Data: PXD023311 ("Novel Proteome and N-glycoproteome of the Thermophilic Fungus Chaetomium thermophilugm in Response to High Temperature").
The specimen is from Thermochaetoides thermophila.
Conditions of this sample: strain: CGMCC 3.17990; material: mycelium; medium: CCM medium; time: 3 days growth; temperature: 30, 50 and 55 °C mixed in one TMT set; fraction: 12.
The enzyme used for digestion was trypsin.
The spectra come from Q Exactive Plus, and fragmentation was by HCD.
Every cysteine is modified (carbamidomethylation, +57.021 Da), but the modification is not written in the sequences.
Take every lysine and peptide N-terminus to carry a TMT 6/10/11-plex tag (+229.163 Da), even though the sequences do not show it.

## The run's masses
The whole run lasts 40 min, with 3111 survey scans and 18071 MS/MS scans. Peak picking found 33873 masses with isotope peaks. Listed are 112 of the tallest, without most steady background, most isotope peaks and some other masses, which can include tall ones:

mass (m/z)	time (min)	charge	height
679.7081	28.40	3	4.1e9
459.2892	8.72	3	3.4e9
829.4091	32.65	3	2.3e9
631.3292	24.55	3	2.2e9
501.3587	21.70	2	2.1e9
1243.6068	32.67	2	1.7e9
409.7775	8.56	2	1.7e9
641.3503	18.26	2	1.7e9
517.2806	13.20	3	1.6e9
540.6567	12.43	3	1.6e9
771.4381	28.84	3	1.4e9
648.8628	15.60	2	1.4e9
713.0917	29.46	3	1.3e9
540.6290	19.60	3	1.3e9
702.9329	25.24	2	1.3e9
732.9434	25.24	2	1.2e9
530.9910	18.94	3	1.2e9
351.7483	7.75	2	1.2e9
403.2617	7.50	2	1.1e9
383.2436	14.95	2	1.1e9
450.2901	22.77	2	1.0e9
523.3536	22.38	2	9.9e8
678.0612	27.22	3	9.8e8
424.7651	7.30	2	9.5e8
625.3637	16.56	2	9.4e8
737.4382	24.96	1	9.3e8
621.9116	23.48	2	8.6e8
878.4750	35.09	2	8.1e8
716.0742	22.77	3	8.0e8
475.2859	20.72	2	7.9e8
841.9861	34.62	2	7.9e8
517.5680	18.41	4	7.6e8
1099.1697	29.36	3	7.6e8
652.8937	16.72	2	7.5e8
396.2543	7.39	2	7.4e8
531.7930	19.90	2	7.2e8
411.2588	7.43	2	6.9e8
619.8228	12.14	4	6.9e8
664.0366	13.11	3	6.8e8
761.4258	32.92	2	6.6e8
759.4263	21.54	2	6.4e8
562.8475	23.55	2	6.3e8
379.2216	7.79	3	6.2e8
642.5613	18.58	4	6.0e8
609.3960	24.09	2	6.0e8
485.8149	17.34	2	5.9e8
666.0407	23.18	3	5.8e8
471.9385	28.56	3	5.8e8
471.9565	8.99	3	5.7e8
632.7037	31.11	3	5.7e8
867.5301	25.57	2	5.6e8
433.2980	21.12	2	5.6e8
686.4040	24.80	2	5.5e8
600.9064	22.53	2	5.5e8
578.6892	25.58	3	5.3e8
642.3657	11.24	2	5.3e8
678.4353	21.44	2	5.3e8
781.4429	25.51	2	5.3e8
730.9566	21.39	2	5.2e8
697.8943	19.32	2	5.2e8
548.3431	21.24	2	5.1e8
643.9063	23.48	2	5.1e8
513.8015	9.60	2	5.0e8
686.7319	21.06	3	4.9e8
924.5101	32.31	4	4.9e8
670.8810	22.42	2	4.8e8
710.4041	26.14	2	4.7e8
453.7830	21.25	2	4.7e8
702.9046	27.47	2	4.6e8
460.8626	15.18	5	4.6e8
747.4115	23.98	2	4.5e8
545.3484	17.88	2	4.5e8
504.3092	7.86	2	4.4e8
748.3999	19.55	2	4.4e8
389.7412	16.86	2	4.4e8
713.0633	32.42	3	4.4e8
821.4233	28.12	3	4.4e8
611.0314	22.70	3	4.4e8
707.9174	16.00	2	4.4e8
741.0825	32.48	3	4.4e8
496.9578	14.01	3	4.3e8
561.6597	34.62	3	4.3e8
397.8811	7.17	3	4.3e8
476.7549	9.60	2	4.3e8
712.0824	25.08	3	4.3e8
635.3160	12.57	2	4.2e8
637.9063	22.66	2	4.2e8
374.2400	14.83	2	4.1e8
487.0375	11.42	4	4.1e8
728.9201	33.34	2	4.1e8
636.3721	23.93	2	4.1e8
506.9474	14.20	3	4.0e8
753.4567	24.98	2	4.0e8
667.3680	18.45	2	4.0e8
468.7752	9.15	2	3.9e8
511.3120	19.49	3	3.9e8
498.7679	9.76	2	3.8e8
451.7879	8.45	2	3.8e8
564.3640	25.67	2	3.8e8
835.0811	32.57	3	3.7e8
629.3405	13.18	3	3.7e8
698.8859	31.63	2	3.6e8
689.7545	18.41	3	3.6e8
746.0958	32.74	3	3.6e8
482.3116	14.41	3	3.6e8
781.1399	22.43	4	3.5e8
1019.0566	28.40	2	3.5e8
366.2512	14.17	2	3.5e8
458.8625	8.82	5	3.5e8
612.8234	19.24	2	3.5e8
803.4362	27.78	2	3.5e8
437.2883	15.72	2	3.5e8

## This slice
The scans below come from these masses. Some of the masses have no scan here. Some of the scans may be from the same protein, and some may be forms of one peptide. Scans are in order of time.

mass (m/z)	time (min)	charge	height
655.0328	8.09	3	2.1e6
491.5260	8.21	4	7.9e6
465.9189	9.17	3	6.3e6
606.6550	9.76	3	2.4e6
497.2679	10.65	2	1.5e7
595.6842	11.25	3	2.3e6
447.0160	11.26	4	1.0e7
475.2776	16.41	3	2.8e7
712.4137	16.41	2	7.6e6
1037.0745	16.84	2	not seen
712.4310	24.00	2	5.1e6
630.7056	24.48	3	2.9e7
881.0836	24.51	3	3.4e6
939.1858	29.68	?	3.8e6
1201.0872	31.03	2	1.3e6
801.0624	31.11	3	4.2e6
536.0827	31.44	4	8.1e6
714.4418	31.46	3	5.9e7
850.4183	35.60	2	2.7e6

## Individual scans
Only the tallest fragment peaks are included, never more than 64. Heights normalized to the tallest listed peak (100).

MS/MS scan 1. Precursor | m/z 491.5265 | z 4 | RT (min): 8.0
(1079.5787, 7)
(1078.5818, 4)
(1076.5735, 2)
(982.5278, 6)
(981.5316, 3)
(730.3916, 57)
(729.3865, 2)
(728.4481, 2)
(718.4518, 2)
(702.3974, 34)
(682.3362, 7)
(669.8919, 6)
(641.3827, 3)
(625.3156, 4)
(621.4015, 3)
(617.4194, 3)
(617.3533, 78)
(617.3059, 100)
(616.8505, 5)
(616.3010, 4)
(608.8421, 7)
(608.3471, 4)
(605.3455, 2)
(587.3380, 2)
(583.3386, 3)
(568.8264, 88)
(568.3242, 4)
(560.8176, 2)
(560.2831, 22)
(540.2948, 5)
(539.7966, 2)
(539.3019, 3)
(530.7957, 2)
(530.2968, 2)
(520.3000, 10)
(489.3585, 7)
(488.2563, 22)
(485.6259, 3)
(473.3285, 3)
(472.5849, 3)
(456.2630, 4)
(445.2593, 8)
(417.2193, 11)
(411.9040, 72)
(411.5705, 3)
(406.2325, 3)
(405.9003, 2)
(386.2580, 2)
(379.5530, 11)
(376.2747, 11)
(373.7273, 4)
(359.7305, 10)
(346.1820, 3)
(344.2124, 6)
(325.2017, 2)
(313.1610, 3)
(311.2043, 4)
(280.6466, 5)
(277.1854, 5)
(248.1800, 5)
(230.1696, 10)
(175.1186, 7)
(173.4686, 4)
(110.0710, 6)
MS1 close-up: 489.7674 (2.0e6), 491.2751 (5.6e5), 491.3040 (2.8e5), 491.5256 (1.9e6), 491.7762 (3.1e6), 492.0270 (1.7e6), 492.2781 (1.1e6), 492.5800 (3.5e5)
Ranked matches:
* NTDGLPPKGHAAGNR | confident
Source protein: Hyaluronan/mRNA-binding protein domain-containing protein (CTHT_0022330, G0S428, Chaetomium thermophilum)
Assignments:
immonium H	110.0710
y1	175.1186
intact tag	230.1696
y6(2+)	313.1610
b1	344.2124
y3	346.1820
y9(3+)	379.5530
y10(3+)	411.9040
y4	417.2193
b2	445.2593
y5	488.2563
y8(2+)	520.3000
b3	560.2831
y9(2+)	568.8264
y10-17(2+)	608.8421
b4	617.3059
y10(2+)	617.3533
y6	625.3156
b8(2+)	641.3827
b9(2+)	669.8919
y7	682.3362
a5	702.3974
b5	730.3916

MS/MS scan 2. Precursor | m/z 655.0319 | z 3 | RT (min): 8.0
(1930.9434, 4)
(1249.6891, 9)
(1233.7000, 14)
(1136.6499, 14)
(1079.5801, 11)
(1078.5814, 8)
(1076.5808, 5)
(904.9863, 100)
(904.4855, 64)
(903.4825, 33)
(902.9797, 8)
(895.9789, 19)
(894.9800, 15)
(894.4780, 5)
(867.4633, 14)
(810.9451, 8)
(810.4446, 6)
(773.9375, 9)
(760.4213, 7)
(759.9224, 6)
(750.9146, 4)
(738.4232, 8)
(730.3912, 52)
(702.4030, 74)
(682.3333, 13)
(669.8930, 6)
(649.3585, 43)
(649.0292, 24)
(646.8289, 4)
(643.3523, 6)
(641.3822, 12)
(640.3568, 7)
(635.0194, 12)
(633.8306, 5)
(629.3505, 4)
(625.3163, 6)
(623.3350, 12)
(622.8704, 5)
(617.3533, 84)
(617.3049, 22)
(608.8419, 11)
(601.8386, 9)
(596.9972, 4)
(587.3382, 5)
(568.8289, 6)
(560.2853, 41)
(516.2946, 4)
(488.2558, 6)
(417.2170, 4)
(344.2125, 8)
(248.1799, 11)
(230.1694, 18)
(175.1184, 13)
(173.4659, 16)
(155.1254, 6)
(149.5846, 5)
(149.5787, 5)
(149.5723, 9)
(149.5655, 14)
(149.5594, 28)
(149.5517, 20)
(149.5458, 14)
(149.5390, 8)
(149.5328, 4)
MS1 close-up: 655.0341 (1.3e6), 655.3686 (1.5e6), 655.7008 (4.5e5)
The same neutral mass as scan 1, in a different charge state and at about the same time. Shared peaks include that scan's b9(2+), y1, y4, y5, y6, y7, y9(2+) and y10(2+).
Ranked matches:
* NTDGLPPKGHAAGNR | confident
Source protein: Hyaluronan/mRNA-binding protein domain-containing protein (CTHT_0022330, G0S428, Chaetomium thermophilum)
Assignments:
y1	175.1184
intact tag	230.1694
b1	344.2125
y4	417.2170
y5	488.2558
b3	560.2853
y9(2+)	568.8289
y10-17(2+)	608.8419
b4	617.3049
y10(2+)	617.3533
y6	625.3163
b8(2+)	641.3822
precursor-18(3+)	649.0292
precursor-17(3+)	649.3585
b9(2+)	669.8930
y7	682.3333
y12(2+)	702.4030
b5	730.3912
b10(2+)	738.4232
y13-18(2+)	750.9146
y13(2+)	759.9224
y13(2+) M+1	760.4213
b11(2+)	773.9375
y14(2+)	810.4446
y14(2+) M+1	810.9451
b14(2+)	894.9800
y9	1136.6499
y10	1233.7000

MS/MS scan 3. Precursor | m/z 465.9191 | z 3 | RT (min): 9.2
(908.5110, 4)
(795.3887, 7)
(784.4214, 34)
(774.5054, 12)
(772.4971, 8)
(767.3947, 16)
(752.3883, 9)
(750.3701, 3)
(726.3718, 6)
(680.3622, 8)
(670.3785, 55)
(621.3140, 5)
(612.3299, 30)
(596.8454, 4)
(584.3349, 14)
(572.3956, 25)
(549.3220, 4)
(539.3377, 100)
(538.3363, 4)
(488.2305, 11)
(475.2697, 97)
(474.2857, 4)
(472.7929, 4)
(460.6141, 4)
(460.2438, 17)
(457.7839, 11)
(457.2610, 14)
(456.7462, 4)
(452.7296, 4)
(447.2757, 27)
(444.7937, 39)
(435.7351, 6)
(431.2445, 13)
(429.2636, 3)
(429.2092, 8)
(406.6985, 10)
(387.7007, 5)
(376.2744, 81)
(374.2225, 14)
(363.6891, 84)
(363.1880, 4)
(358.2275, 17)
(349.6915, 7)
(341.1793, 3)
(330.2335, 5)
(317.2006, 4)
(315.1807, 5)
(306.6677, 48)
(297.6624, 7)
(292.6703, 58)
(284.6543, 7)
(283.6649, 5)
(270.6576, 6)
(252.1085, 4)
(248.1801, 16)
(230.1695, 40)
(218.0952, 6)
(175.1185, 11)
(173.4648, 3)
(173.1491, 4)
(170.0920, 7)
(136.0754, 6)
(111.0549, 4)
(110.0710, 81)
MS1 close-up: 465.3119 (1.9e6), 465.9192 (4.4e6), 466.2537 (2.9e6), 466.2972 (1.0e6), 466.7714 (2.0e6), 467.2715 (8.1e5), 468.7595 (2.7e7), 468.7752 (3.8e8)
Ranked matches:
* SGTHNMYK | confident
Source protein: 60S ribosomal protein L20 (CTHT_0056900, G0SCE2, Chaetomium thermophilum)
Assignments:
immonium H	110.0710
immonium Y	136.0754
intact tag	230.1695
HN internal	252.1085
b4-18(2+)	297.6624
b4(2+)	306.6677
b1	317.2006
b5(2+)	363.6891
b2	374.2225
y1	376.2744
b6(2+)	429.2092
a3	447.2757
y5-17(2+)	452.7296
b3-18	457.2610
precursor-17(3+)	460.2438
b3	475.2697
y2	539.3377
a4	584.3349
b4	612.3299
y3	670.3785
b5	726.3718
y4-17	767.3947
y4	784.4214

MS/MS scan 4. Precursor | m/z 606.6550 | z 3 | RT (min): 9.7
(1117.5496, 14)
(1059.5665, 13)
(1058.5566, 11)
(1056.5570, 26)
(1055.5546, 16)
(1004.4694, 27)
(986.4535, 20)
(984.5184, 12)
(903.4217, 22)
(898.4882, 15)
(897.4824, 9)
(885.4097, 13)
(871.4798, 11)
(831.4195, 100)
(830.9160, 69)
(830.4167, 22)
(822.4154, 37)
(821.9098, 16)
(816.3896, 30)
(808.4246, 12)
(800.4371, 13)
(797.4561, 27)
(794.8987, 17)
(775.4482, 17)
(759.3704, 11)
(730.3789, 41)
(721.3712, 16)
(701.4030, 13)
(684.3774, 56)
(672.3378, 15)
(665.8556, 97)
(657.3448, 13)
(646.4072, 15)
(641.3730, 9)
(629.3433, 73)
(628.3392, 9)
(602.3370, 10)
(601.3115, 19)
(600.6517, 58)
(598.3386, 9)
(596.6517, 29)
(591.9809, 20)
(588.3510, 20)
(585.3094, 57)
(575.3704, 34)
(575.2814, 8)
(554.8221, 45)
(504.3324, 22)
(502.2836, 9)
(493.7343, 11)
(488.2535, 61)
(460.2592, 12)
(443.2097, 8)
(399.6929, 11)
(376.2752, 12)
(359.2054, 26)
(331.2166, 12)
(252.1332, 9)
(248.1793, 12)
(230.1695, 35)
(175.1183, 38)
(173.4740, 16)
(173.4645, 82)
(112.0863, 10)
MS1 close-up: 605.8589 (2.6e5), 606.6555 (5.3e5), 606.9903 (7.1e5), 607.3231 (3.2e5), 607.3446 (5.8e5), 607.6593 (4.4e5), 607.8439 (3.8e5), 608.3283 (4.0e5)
Ranked matches:
* EEPSSGSTLVSRPSR | confident
Source protein: BAH domain-containing protein (CTHT_0057400, G0SCI9, Chaetomium thermophilum)
Assignments:
immonium R-17	112.0863
y1	175.1183
intact tag	230.1695
a1	331.2166
y3	359.2054
a2	460.2592
b2	488.2535
b3	585.3094
precursor-18(3+)	600.6517
y5	602.3370
y13-17(2+)	657.3448
y13(2+)	665.8556
b4	672.3378
y6-17	684.3774
y6	701.4030
b12-18(2+)	721.3712
b12(2+)	730.3789
b5	759.3704
y7-17	797.4561
b6	816.3896
b14(2+)	822.4154
b7-18	885.4097
b7	903.4217
b8-18	986.4535
b8	1004.4694
b9	1117.5496

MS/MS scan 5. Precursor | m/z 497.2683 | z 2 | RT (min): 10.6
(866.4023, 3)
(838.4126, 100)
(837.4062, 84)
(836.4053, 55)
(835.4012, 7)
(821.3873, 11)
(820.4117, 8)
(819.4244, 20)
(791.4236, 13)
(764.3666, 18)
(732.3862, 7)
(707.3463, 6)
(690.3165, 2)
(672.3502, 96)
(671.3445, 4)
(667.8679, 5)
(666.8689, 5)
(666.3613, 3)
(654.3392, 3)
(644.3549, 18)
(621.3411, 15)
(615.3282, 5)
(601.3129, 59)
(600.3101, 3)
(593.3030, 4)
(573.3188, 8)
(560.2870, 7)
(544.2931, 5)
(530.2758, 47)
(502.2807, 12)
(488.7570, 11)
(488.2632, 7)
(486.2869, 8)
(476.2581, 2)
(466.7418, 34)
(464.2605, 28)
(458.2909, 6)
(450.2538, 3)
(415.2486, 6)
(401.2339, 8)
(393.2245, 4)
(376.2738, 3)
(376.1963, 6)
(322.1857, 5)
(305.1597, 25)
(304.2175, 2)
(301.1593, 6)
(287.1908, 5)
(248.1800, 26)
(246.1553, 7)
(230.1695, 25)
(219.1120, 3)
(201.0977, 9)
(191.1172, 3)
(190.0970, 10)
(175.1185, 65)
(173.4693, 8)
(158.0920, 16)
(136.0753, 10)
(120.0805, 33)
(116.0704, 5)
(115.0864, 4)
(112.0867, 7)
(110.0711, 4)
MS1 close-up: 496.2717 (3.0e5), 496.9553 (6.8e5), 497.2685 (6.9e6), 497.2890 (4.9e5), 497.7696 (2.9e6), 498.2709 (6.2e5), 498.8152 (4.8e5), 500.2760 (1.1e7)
Ranked matches:
* GNEAAFR | confident
Source protein: Hyaluronan/mRNA-binding protein domain-containing protein (CTHT_0022330, G0S428, Chaetomium thermophilum)
Assignments:
immonium R-17	112.0867
immonium F	120.0805
y1-17	158.0920
y1	175.1185
AF-28 internal	191.1172
AF internal	219.1120
intact tag	230.1695
b1	287.1908
y2-17	305.1597
y2	322.1857
y3-17	376.1963
y3	393.2245
b2	401.2339
y4	464.2605
precursor-18(2+)	488.2632
precursor-17(2+)	488.7570
a3	502.2807
b3	530.2758
a4	573.3188
y5	593.3030
b4	601.3129
a5	644.3549
b5-18	654.3392
b5	672.3502
y6-17	690.3165
y6	707.3463
a6	791.4236
b6	819.4244

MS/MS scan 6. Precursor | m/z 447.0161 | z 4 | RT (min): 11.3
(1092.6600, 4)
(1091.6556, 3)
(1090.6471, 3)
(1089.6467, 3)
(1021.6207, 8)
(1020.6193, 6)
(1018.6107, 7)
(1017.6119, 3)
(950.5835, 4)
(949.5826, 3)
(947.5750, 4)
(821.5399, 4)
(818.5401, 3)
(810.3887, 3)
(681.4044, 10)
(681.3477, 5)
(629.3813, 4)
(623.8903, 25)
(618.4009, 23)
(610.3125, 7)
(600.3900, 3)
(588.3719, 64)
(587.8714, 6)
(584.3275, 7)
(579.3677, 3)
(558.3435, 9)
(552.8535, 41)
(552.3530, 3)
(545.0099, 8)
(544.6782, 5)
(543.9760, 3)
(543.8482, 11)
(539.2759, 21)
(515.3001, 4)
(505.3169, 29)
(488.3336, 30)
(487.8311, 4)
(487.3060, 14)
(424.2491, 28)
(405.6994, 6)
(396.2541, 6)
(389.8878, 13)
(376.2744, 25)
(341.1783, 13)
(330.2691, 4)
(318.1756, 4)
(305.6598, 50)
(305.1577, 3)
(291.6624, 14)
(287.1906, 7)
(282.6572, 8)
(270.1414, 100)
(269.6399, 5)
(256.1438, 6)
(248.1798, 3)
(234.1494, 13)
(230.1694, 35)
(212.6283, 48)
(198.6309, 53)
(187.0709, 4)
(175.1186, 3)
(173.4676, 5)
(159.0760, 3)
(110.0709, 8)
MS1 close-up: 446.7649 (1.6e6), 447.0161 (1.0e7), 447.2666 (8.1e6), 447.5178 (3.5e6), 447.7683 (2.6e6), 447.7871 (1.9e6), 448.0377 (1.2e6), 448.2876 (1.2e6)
Ranked matches:
* GHDAAEKLEK | confident
Source protein: DUF7918 domain-containing protein (CTHT_0042800, G0SAM4, Chaetomium thermophilum)
Assignments:
immonium H	110.0709
DA-28 internal	159.0760
DA internal	187.0709
b2(2+)	212.6283
intact tag	230.1694
b3(2+)	270.1414
b1	287.1906
b4(2+)	305.6598
b5(2+)	341.1783
y1	376.2744
b7(3+)	389.8878
a2	396.2541
b6(2+)	405.6994
b2	424.2491
y2-18	487.3060
y4(2+)	488.3336
y2	505.3169
b3	539.2759
y5-18(2+)	543.8482
y5(2+)	552.8535
AEK internal	558.3435
y6-18(2+)	579.3677
b7(2+)	584.3275
y6(2+)	588.3719
y3-18	600.3900
b4	610.3125
y3	618.4009
y7(2+)	623.8903
AAEK internal	629.3813
b5	681.3477
y8(2+)	681.4044
b6	810.3887

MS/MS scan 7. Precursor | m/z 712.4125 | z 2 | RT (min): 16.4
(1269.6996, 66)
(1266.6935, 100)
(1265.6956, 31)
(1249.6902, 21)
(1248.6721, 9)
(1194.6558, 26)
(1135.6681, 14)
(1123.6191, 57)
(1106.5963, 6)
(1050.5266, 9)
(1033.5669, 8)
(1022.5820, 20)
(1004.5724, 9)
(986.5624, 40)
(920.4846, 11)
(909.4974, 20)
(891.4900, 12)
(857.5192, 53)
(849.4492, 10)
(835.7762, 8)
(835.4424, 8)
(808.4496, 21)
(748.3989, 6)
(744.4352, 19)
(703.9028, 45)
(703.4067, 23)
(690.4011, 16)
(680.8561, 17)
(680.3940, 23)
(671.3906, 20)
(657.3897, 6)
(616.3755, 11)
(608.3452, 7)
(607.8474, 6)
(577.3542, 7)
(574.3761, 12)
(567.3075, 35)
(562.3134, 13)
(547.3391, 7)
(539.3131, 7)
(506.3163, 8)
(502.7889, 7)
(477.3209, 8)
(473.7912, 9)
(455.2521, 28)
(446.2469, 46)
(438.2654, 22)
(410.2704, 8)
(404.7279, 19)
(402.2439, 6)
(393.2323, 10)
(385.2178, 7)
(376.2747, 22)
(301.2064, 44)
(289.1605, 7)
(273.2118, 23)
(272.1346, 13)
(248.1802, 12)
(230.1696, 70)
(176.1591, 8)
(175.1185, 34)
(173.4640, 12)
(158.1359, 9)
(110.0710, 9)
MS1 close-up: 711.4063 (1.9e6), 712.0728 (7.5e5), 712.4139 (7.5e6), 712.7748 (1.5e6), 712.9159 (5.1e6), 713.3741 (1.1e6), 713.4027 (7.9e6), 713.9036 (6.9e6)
Ranked matches:
* AHELQTIINR | confident
Source protein: Threonine dehydratase (CTHT_0048140, G0SAX5, Chaetomium thermophilum)
Assignments:
immonium H	110.0710
y1	175.1185
intact tag	230.1696
y2-17	272.1346
a1	273.2118
y2	289.1605
b1	301.2064
y3-17	385.2178
y3	402.2439
b5(2+)	404.7279
a2	410.2704
b2	438.2654
b6-18(2+)	446.2469
b6(2+)	455.2521
b7-18(2+)	502.7889
a3	539.3131
y9(2+)	562.3134
b3	567.3075
y5	616.3755
b4	680.3940
precursor-18(2+)	703.4067
precursor-17(2+)	703.9028
y6	744.4352
b5	808.4496
y7	857.5192
b6-18	891.4900
b6	909.4974
y8	986.5624
b7-18	1004.5724
b7	1022.5820
y9-17	1106.5963
y9	1123.6191
b8	1135.6681

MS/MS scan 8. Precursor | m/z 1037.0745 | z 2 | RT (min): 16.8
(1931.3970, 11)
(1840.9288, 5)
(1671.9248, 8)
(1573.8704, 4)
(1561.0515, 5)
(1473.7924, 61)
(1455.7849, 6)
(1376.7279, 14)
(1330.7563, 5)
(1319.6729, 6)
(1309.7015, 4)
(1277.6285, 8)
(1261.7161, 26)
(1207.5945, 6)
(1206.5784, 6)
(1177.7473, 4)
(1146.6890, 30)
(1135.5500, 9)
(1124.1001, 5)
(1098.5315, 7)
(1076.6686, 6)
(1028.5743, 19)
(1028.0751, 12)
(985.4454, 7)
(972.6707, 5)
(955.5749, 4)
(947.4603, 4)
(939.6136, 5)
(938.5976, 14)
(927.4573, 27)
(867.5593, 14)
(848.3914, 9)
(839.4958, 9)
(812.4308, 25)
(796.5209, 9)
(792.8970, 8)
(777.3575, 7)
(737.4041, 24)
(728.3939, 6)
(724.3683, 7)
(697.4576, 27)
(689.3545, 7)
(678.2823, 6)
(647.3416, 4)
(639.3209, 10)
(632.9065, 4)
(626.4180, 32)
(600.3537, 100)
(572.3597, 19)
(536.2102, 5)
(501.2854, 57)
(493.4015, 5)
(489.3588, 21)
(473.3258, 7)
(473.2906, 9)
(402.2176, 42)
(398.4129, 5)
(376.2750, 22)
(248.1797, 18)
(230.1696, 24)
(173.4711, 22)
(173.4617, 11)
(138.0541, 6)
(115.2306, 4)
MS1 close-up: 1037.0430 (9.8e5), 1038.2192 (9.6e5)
Ranked matches:
* GDVVPN[+0.9840]DAHAAVAHLK | confident
Source protein: Tubulin alpha chain (CTHT_0015250, G0S1Y1, Chaetomium thermophilum)
Assignments:
intact tag	230.1696
y1	376.2750
b2	402.2176
a3	473.2906
y2	489.3588
b3	501.2854
PN[+0.9840]DAH internal	536.2102
a4	572.3597
b4	600.3537
y3	626.4180
b11(2+)	639.3209
y4	697.4576
b13(2+)	724.3683
y12-18(2+)	728.3939
y12(2+)	737.4041
b14(2+)	792.8970
y5	796.5209
b6	812.4308
y6	867.5593
b7	927.4573
y7	938.5976
precursor-18(2+)	1028.0751
precursor-17(2+)	1028.5743
b9	1135.5500
y9	1146.6890
b10	1206.5784
y10	1261.7161
b11	1277.6285
y12-18	1455.7849
y12	1473.7924
y14	1671.9248

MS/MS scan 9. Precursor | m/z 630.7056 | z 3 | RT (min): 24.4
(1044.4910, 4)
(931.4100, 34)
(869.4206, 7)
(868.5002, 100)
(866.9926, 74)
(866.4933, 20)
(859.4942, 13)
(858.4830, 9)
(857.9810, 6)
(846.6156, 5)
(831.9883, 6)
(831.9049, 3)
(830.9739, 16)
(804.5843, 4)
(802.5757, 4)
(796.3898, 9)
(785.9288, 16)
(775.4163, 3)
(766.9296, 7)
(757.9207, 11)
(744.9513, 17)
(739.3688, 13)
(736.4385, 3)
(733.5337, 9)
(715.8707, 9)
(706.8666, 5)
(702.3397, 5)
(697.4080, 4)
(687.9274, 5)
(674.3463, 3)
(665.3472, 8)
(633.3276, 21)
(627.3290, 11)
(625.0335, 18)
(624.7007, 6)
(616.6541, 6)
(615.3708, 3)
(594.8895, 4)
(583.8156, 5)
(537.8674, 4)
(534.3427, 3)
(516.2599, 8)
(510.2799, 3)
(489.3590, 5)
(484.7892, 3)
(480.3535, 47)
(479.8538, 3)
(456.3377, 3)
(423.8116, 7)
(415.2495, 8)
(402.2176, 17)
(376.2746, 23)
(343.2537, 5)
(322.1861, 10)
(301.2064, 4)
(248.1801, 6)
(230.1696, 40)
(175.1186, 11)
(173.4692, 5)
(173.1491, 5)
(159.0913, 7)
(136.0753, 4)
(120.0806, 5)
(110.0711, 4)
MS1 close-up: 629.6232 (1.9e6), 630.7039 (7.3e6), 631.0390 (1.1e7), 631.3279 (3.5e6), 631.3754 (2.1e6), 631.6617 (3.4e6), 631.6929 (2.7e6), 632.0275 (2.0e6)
Ranked matches:
* GDNWNDLLKK | confident
Source protein: Eukaryotic translation initiation factor 4E-like protein (CTHT_0058450, G0SCU4, Chaetomium thermophilum)
Assignments:
immonium W	159.0913
intact tag	230.1696
y1	376.2746
b2	402.2176
y3(2+)	423.8116
y4(2+)	480.3535
b3	516.2599
y5(2+)	537.8674
y6(2+)	594.8895
precursor-18(3+)	624.7007
precursor-17(3+)	625.0335
a4	674.3463
y7(2+)	687.9274
b4	702.3397
y2	733.5337
y8-17(2+)	736.4385
y8(2+)	744.9513
b9(2+)	757.9207
y3	846.6156
b6	931.4100
b7	1044.4910

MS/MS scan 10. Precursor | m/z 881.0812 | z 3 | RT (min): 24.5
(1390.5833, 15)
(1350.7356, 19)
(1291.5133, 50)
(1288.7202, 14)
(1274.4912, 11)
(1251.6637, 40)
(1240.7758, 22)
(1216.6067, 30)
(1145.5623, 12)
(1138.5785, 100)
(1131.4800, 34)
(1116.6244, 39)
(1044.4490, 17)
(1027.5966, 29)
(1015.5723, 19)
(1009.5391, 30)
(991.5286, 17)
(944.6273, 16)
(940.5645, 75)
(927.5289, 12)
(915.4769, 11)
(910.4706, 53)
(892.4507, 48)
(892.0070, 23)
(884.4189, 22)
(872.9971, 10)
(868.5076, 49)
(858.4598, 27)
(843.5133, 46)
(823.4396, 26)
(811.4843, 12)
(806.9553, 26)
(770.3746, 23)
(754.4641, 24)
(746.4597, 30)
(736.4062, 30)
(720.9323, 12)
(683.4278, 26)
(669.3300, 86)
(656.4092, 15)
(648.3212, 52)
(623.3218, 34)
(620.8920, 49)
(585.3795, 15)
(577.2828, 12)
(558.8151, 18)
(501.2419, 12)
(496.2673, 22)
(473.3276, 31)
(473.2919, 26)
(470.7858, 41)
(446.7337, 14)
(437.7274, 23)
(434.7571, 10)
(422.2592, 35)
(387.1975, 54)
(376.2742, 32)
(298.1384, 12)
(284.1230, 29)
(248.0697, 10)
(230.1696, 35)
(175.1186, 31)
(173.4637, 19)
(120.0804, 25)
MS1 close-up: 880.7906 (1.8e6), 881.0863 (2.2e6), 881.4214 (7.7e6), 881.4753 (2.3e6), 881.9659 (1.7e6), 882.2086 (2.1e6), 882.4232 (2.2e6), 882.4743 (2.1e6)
Ranked matches:
* TYELSSVELVCSCNTPANPDR | confident
Source protein: BAH domain-containing protein (CTHT_0057400, G0SCI9, Chaetomium thermophilum)
Assignments:
y1	175.1186
intact tag	230.1696
CS internal	248.0697
y3	387.1975
y4	501.2419
b3	623.3218
y6	669.3300
b4	736.4062
y7	770.3746
b5	823.4396
y8	884.4189
b6	910.4706
b7-18	991.5286
b7	1009.5391
y9	1044.4490
y10	1131.4800
b8	1138.5785
b9	1251.6637
y11-17	1274.4912
y11	1291.5133
b10	1350.7356
y12	1390.5833

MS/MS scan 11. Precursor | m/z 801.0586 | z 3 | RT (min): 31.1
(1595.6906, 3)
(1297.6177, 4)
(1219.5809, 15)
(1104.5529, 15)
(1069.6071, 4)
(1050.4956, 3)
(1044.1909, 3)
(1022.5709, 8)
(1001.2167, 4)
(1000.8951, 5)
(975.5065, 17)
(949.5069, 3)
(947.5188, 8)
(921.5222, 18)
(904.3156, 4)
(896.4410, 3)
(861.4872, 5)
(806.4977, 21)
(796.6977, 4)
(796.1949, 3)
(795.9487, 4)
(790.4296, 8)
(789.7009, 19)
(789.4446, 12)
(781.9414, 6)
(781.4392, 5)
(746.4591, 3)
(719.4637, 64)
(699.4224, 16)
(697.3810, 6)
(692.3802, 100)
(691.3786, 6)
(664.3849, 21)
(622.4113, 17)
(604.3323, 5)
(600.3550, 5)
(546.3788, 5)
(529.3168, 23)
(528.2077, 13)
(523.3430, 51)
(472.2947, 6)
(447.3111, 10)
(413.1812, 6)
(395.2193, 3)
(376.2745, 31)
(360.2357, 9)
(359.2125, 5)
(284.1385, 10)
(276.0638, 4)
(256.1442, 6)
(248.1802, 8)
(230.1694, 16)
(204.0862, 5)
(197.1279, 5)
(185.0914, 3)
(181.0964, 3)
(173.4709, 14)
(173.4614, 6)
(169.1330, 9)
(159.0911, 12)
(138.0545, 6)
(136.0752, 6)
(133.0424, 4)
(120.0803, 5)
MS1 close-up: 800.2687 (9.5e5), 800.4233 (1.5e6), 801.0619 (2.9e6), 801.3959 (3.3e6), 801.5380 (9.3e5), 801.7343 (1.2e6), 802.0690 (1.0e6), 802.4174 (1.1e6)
Ranked matches:
* EIGYPWEDCTDSPVFK | probable
Source protein: Threonine dehydratase (CTHT_0048140, G0SAX5, Chaetomium thermophilum)
Assignments:
immonium F	120.0803
immonium C(cam)	133.0424
immonium Y	136.0752
immonium W	159.0911
PV-28 internal	169.1330
SP internal	185.0914
PV internal	197.1279
intact tag	230.1694
PW-28 internal	256.1442
DC internal	276.0638
PW internal	284.1385
b1	359.2125
y4(2+)	360.2357
y1	376.2745
PWE internal	413.1812
b2	472.2947
y2	523.3430
PWED internal	528.2077
b3	529.3168
y3	622.4113
a4	664.3849
b4	692.3802
y4	719.4637
y5	806.4977
y6	921.5222
a6	947.5188
b6	975.5065
y7	1022.5709
b7	1104.5529
b8	1219.5809
y9	1297.6177
b11	1595.6906
Further peaks fit a co-eluting peptide: LAEGVPTATPISLDVTNDQALDAEVAK (4+), giving y2 447.3111, y3 546.3788, b4 600.3550, b5 699.4224, y5 746.4591, y6 861.4872, b9 1069.6071

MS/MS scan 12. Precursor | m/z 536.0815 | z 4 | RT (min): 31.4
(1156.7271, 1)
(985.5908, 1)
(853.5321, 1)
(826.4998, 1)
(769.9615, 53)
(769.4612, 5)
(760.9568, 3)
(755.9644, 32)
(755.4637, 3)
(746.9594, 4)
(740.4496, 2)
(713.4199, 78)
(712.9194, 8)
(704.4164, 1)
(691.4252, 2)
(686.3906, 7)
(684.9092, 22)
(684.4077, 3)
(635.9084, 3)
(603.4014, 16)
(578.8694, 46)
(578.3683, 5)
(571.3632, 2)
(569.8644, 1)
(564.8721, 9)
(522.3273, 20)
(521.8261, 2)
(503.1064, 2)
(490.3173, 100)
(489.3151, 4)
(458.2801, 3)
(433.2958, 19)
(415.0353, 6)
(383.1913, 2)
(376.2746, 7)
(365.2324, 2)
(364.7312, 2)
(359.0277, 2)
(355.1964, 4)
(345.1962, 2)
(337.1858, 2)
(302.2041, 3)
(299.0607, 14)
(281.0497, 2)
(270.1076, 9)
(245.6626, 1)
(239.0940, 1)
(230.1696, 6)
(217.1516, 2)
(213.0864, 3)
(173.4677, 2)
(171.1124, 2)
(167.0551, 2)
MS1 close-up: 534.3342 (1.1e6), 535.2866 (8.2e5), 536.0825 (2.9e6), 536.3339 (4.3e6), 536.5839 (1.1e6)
Ranked matches:
* DLLDKIPDGLIGGK | confident
Source protein: Uncharacterized protein (CTHT_0060540, G0SF23, Chaetomium thermophilum)
Assignments:
GL internal	171.1124
PD internal	213.0864
y2(2+)	217.1516
intact tag	230.1696
y3(2+)	245.6626
PDG internal	270.1076
y4(2+)	302.2041
b1	345.1962
y1	376.2746
IPDG internal	383.1913
y2	433.2958
b2	458.2801
y3	490.3173
b5(2+)	522.3273
b6-18(2+)	569.8644
b3	571.3632
b6(2+)	578.8694
y4	603.4014
b8(2+)	684.9092
b4	686.3906
b9-18(2+)	704.4164
b9(2+)	713.4199
b10-18(2+)	760.9568
b10(2+)	769.9615
b11(2+)	826.4998
y8	985.5908
b6	1156.7271

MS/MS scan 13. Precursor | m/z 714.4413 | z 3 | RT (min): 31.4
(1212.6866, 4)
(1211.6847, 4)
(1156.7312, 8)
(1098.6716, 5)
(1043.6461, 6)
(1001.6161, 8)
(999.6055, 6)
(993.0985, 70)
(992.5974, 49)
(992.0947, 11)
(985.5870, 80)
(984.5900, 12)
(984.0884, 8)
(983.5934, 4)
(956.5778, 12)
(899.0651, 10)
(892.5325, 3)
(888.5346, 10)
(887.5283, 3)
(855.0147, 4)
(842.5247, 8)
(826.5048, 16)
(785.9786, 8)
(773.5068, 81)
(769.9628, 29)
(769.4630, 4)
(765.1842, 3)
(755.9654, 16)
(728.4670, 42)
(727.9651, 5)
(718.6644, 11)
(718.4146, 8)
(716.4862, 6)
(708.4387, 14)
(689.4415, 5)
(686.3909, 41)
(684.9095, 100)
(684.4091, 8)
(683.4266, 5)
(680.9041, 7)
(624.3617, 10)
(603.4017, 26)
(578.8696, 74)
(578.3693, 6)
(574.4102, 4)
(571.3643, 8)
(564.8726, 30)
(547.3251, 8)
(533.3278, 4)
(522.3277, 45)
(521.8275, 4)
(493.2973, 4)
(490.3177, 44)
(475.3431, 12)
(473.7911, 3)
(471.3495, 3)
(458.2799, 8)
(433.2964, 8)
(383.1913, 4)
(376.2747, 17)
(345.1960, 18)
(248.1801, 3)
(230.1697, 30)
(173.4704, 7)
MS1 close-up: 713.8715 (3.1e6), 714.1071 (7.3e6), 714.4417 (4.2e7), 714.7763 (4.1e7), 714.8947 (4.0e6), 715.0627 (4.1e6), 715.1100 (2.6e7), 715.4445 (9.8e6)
The same neutral mass as scan 12, in a different charge state and at about the same time. Recurring here: scan 12's b8(2+), b10(2+), b11(2+), y1, y2, y3, y4 and y8.
Ranked matches:
* DLLDKIPDGLIGGK | confident
Source protein: Uncharacterized protein (CTHT_0060540, G0SF23, Chaetomium thermophilum)
Assignments:
intact tag	230.1697
b1	345.1960
y1	376.2747
IPDG internal	383.1913
y2	433.2964
b2	458.2799
KI internal	471.3495
y3	490.3177
y8(2+)	493.2973
b5(2+)	522.3277
b3	571.3643
b6(2+)	578.8696
y4	603.4017
DKIP internal	683.4266
b8(2+)	684.9095
b4	686.3909
precursor-18(3+)	708.4387
y5	716.4862
y10(2+)	728.4670
b10(2+)	769.9628
y6	773.5068
y11(2+)	785.9786
b11(2+)	826.5048
y12(2+)	842.5247
b12(2+)	855.0147
y7	888.5346
y13(2+)	899.0651
y8	985.5870
b5	1043.6461
y9	1098.6716
b6	1156.7312

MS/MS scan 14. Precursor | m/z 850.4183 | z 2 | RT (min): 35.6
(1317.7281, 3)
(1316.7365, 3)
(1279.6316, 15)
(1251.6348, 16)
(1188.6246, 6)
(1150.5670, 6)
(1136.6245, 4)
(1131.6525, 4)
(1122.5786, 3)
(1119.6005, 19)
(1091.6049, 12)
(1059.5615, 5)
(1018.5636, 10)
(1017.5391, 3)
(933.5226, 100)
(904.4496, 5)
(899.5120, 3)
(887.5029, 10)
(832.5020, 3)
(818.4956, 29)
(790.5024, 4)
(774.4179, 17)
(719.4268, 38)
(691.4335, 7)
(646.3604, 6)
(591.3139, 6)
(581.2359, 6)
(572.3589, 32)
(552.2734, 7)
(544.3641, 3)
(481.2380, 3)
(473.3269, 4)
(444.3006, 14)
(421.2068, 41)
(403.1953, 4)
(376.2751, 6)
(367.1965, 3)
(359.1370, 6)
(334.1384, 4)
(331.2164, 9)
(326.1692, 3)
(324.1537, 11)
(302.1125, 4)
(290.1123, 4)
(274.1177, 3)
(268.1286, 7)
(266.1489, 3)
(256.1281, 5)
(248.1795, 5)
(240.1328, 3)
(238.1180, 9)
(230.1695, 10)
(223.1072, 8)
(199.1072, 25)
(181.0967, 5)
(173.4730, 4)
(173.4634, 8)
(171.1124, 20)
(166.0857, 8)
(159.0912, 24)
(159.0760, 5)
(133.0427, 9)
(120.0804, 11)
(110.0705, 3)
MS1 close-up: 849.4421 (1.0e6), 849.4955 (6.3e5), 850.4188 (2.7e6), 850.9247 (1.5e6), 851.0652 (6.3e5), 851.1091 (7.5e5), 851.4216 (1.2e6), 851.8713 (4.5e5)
Ranked matches:
* TIQFVDWCPTGF | confident
Source protein: Tubulin alpha chain (CTHT_0015250, G0S1Y1, Chaetomium thermophilum)
Assignments:
immonium F	120.0804
immonium C(cam)	133.0427
TG internal	159.0760
immonium W	159.0912
y1	166.0857
PT-28 internal	171.1124
PT-18 internal	181.0967
PT internal	199.1072
y2	223.1072
intact tag	230.1695
PTG-18 internal	238.1180
PTG internal	256.1281
DW-28 internal	274.1177
DW internal	302.1125
y3	324.1537
b1	331.2164
CPT internal	359.1370
y4-18	403.1953
y4	421.2068
b2	444.3006
a3	544.3641
b3	572.3589
y5	581.2359
a4	691.4335
b4	719.4268
a5	790.5024
b5	818.4956
b6	933.5226
a7	1091.6049
b7	1119.6005
a8	1251.6348
b8	1279.6316

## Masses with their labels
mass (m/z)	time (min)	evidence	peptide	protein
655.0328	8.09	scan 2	NTDGLPPKGHAAGNR	Hyaluronan/mRNA-binding protein domain-containing protein (G0S428)
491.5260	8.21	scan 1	NTDGLPPKGHAAGNR	Hyaluronan/mRNA-binding protein domain-containing protein (G0S428)
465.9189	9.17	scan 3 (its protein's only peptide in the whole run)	SGTHNMYK	60S ribosomal protein L20 (G0SCE2) (rests on one peptide)
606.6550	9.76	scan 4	EEPSSGSTLVSRPSR	BAH domain-containing protein (G0SCI9)
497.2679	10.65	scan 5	GNEAAFR	Hyaluronan/mRNA-binding protein domain-containing protein (G0S428)
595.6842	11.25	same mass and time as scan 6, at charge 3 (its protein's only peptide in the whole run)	GHDAAEKLEK	DUF7918 domain-containing protein (G0SAM4) (rests on one peptide)
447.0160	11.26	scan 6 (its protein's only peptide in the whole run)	GHDAAEKLEK	DUF7918 domain-containing protein (G0SAM4) (rests on one peptide)
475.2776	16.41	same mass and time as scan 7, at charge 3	AHELQTIINR	Threonine dehydratase (G0SAX5)
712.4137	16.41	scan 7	AHELQTIINR	Threonine dehydratase (G0SAX5)
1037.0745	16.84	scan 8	GDVVPN[+0.9840]DAHAAVAHLK	Tubulin alpha chain (G0S1Y1)
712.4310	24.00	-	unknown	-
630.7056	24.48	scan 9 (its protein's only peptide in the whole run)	GDNWNDLLKK	Eukaryotic translation initiation factor 4E-like protein (G0SCU4) (rests on one peptide)
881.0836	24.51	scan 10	TYELSSVELVCSCNTPANPDR	BAH domain-containing protein (G0SCI9)
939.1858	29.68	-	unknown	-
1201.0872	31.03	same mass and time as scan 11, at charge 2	EIGYPWEDCTDSPVFK	Threonine dehydratase (G0SAX5)
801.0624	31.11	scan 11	EIGYPWEDCTDSPVFK	Threonine dehydratase (G0SAX5)
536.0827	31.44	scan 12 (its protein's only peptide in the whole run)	DLLDKIPDGLIGGK	Uncharacterized protein (G0SF23) (rests on one peptide)
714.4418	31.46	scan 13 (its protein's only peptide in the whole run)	DLLDKIPDGLIGGK	Uncharacterized protein (G0SF23) (rests on one peptide)
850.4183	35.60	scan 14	TIQFVDWCPTGF	Tubulin alpha chain (G0S1Y1)

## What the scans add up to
- Scans 1, 2 and 5: 2 peptides of Hyaluronan/mRNA-binding protein domain-containing protein (CTHT_0022330, G0S428, Chaetomium thermophilum). These scans cover residues 38-52 and 60-66 of its 302 residues.
- Scans 4 and 10: 2 peptides of BAH domain-containing protein (CTHT_0057400, G0SCI9, Chaetomium thermophilum). These scans cover residues 230-250 and 382-396 of its 645 residues.
- Scans 7 and 11: 2 peptides of Threonine dehydratase (CTHT_0048140, G0SAX5, Chaetomium thermophilum). These scans cover residues 457-466 and 563-578 of its 583 residues.
- Scans 8 and 14: 2 peptides of Tubulin alpha chain (CTHT_0015250, G0S1Y1, Chaetomium thermophilum). These scans cover residues 321-336 and 340-351 of its 449 residues.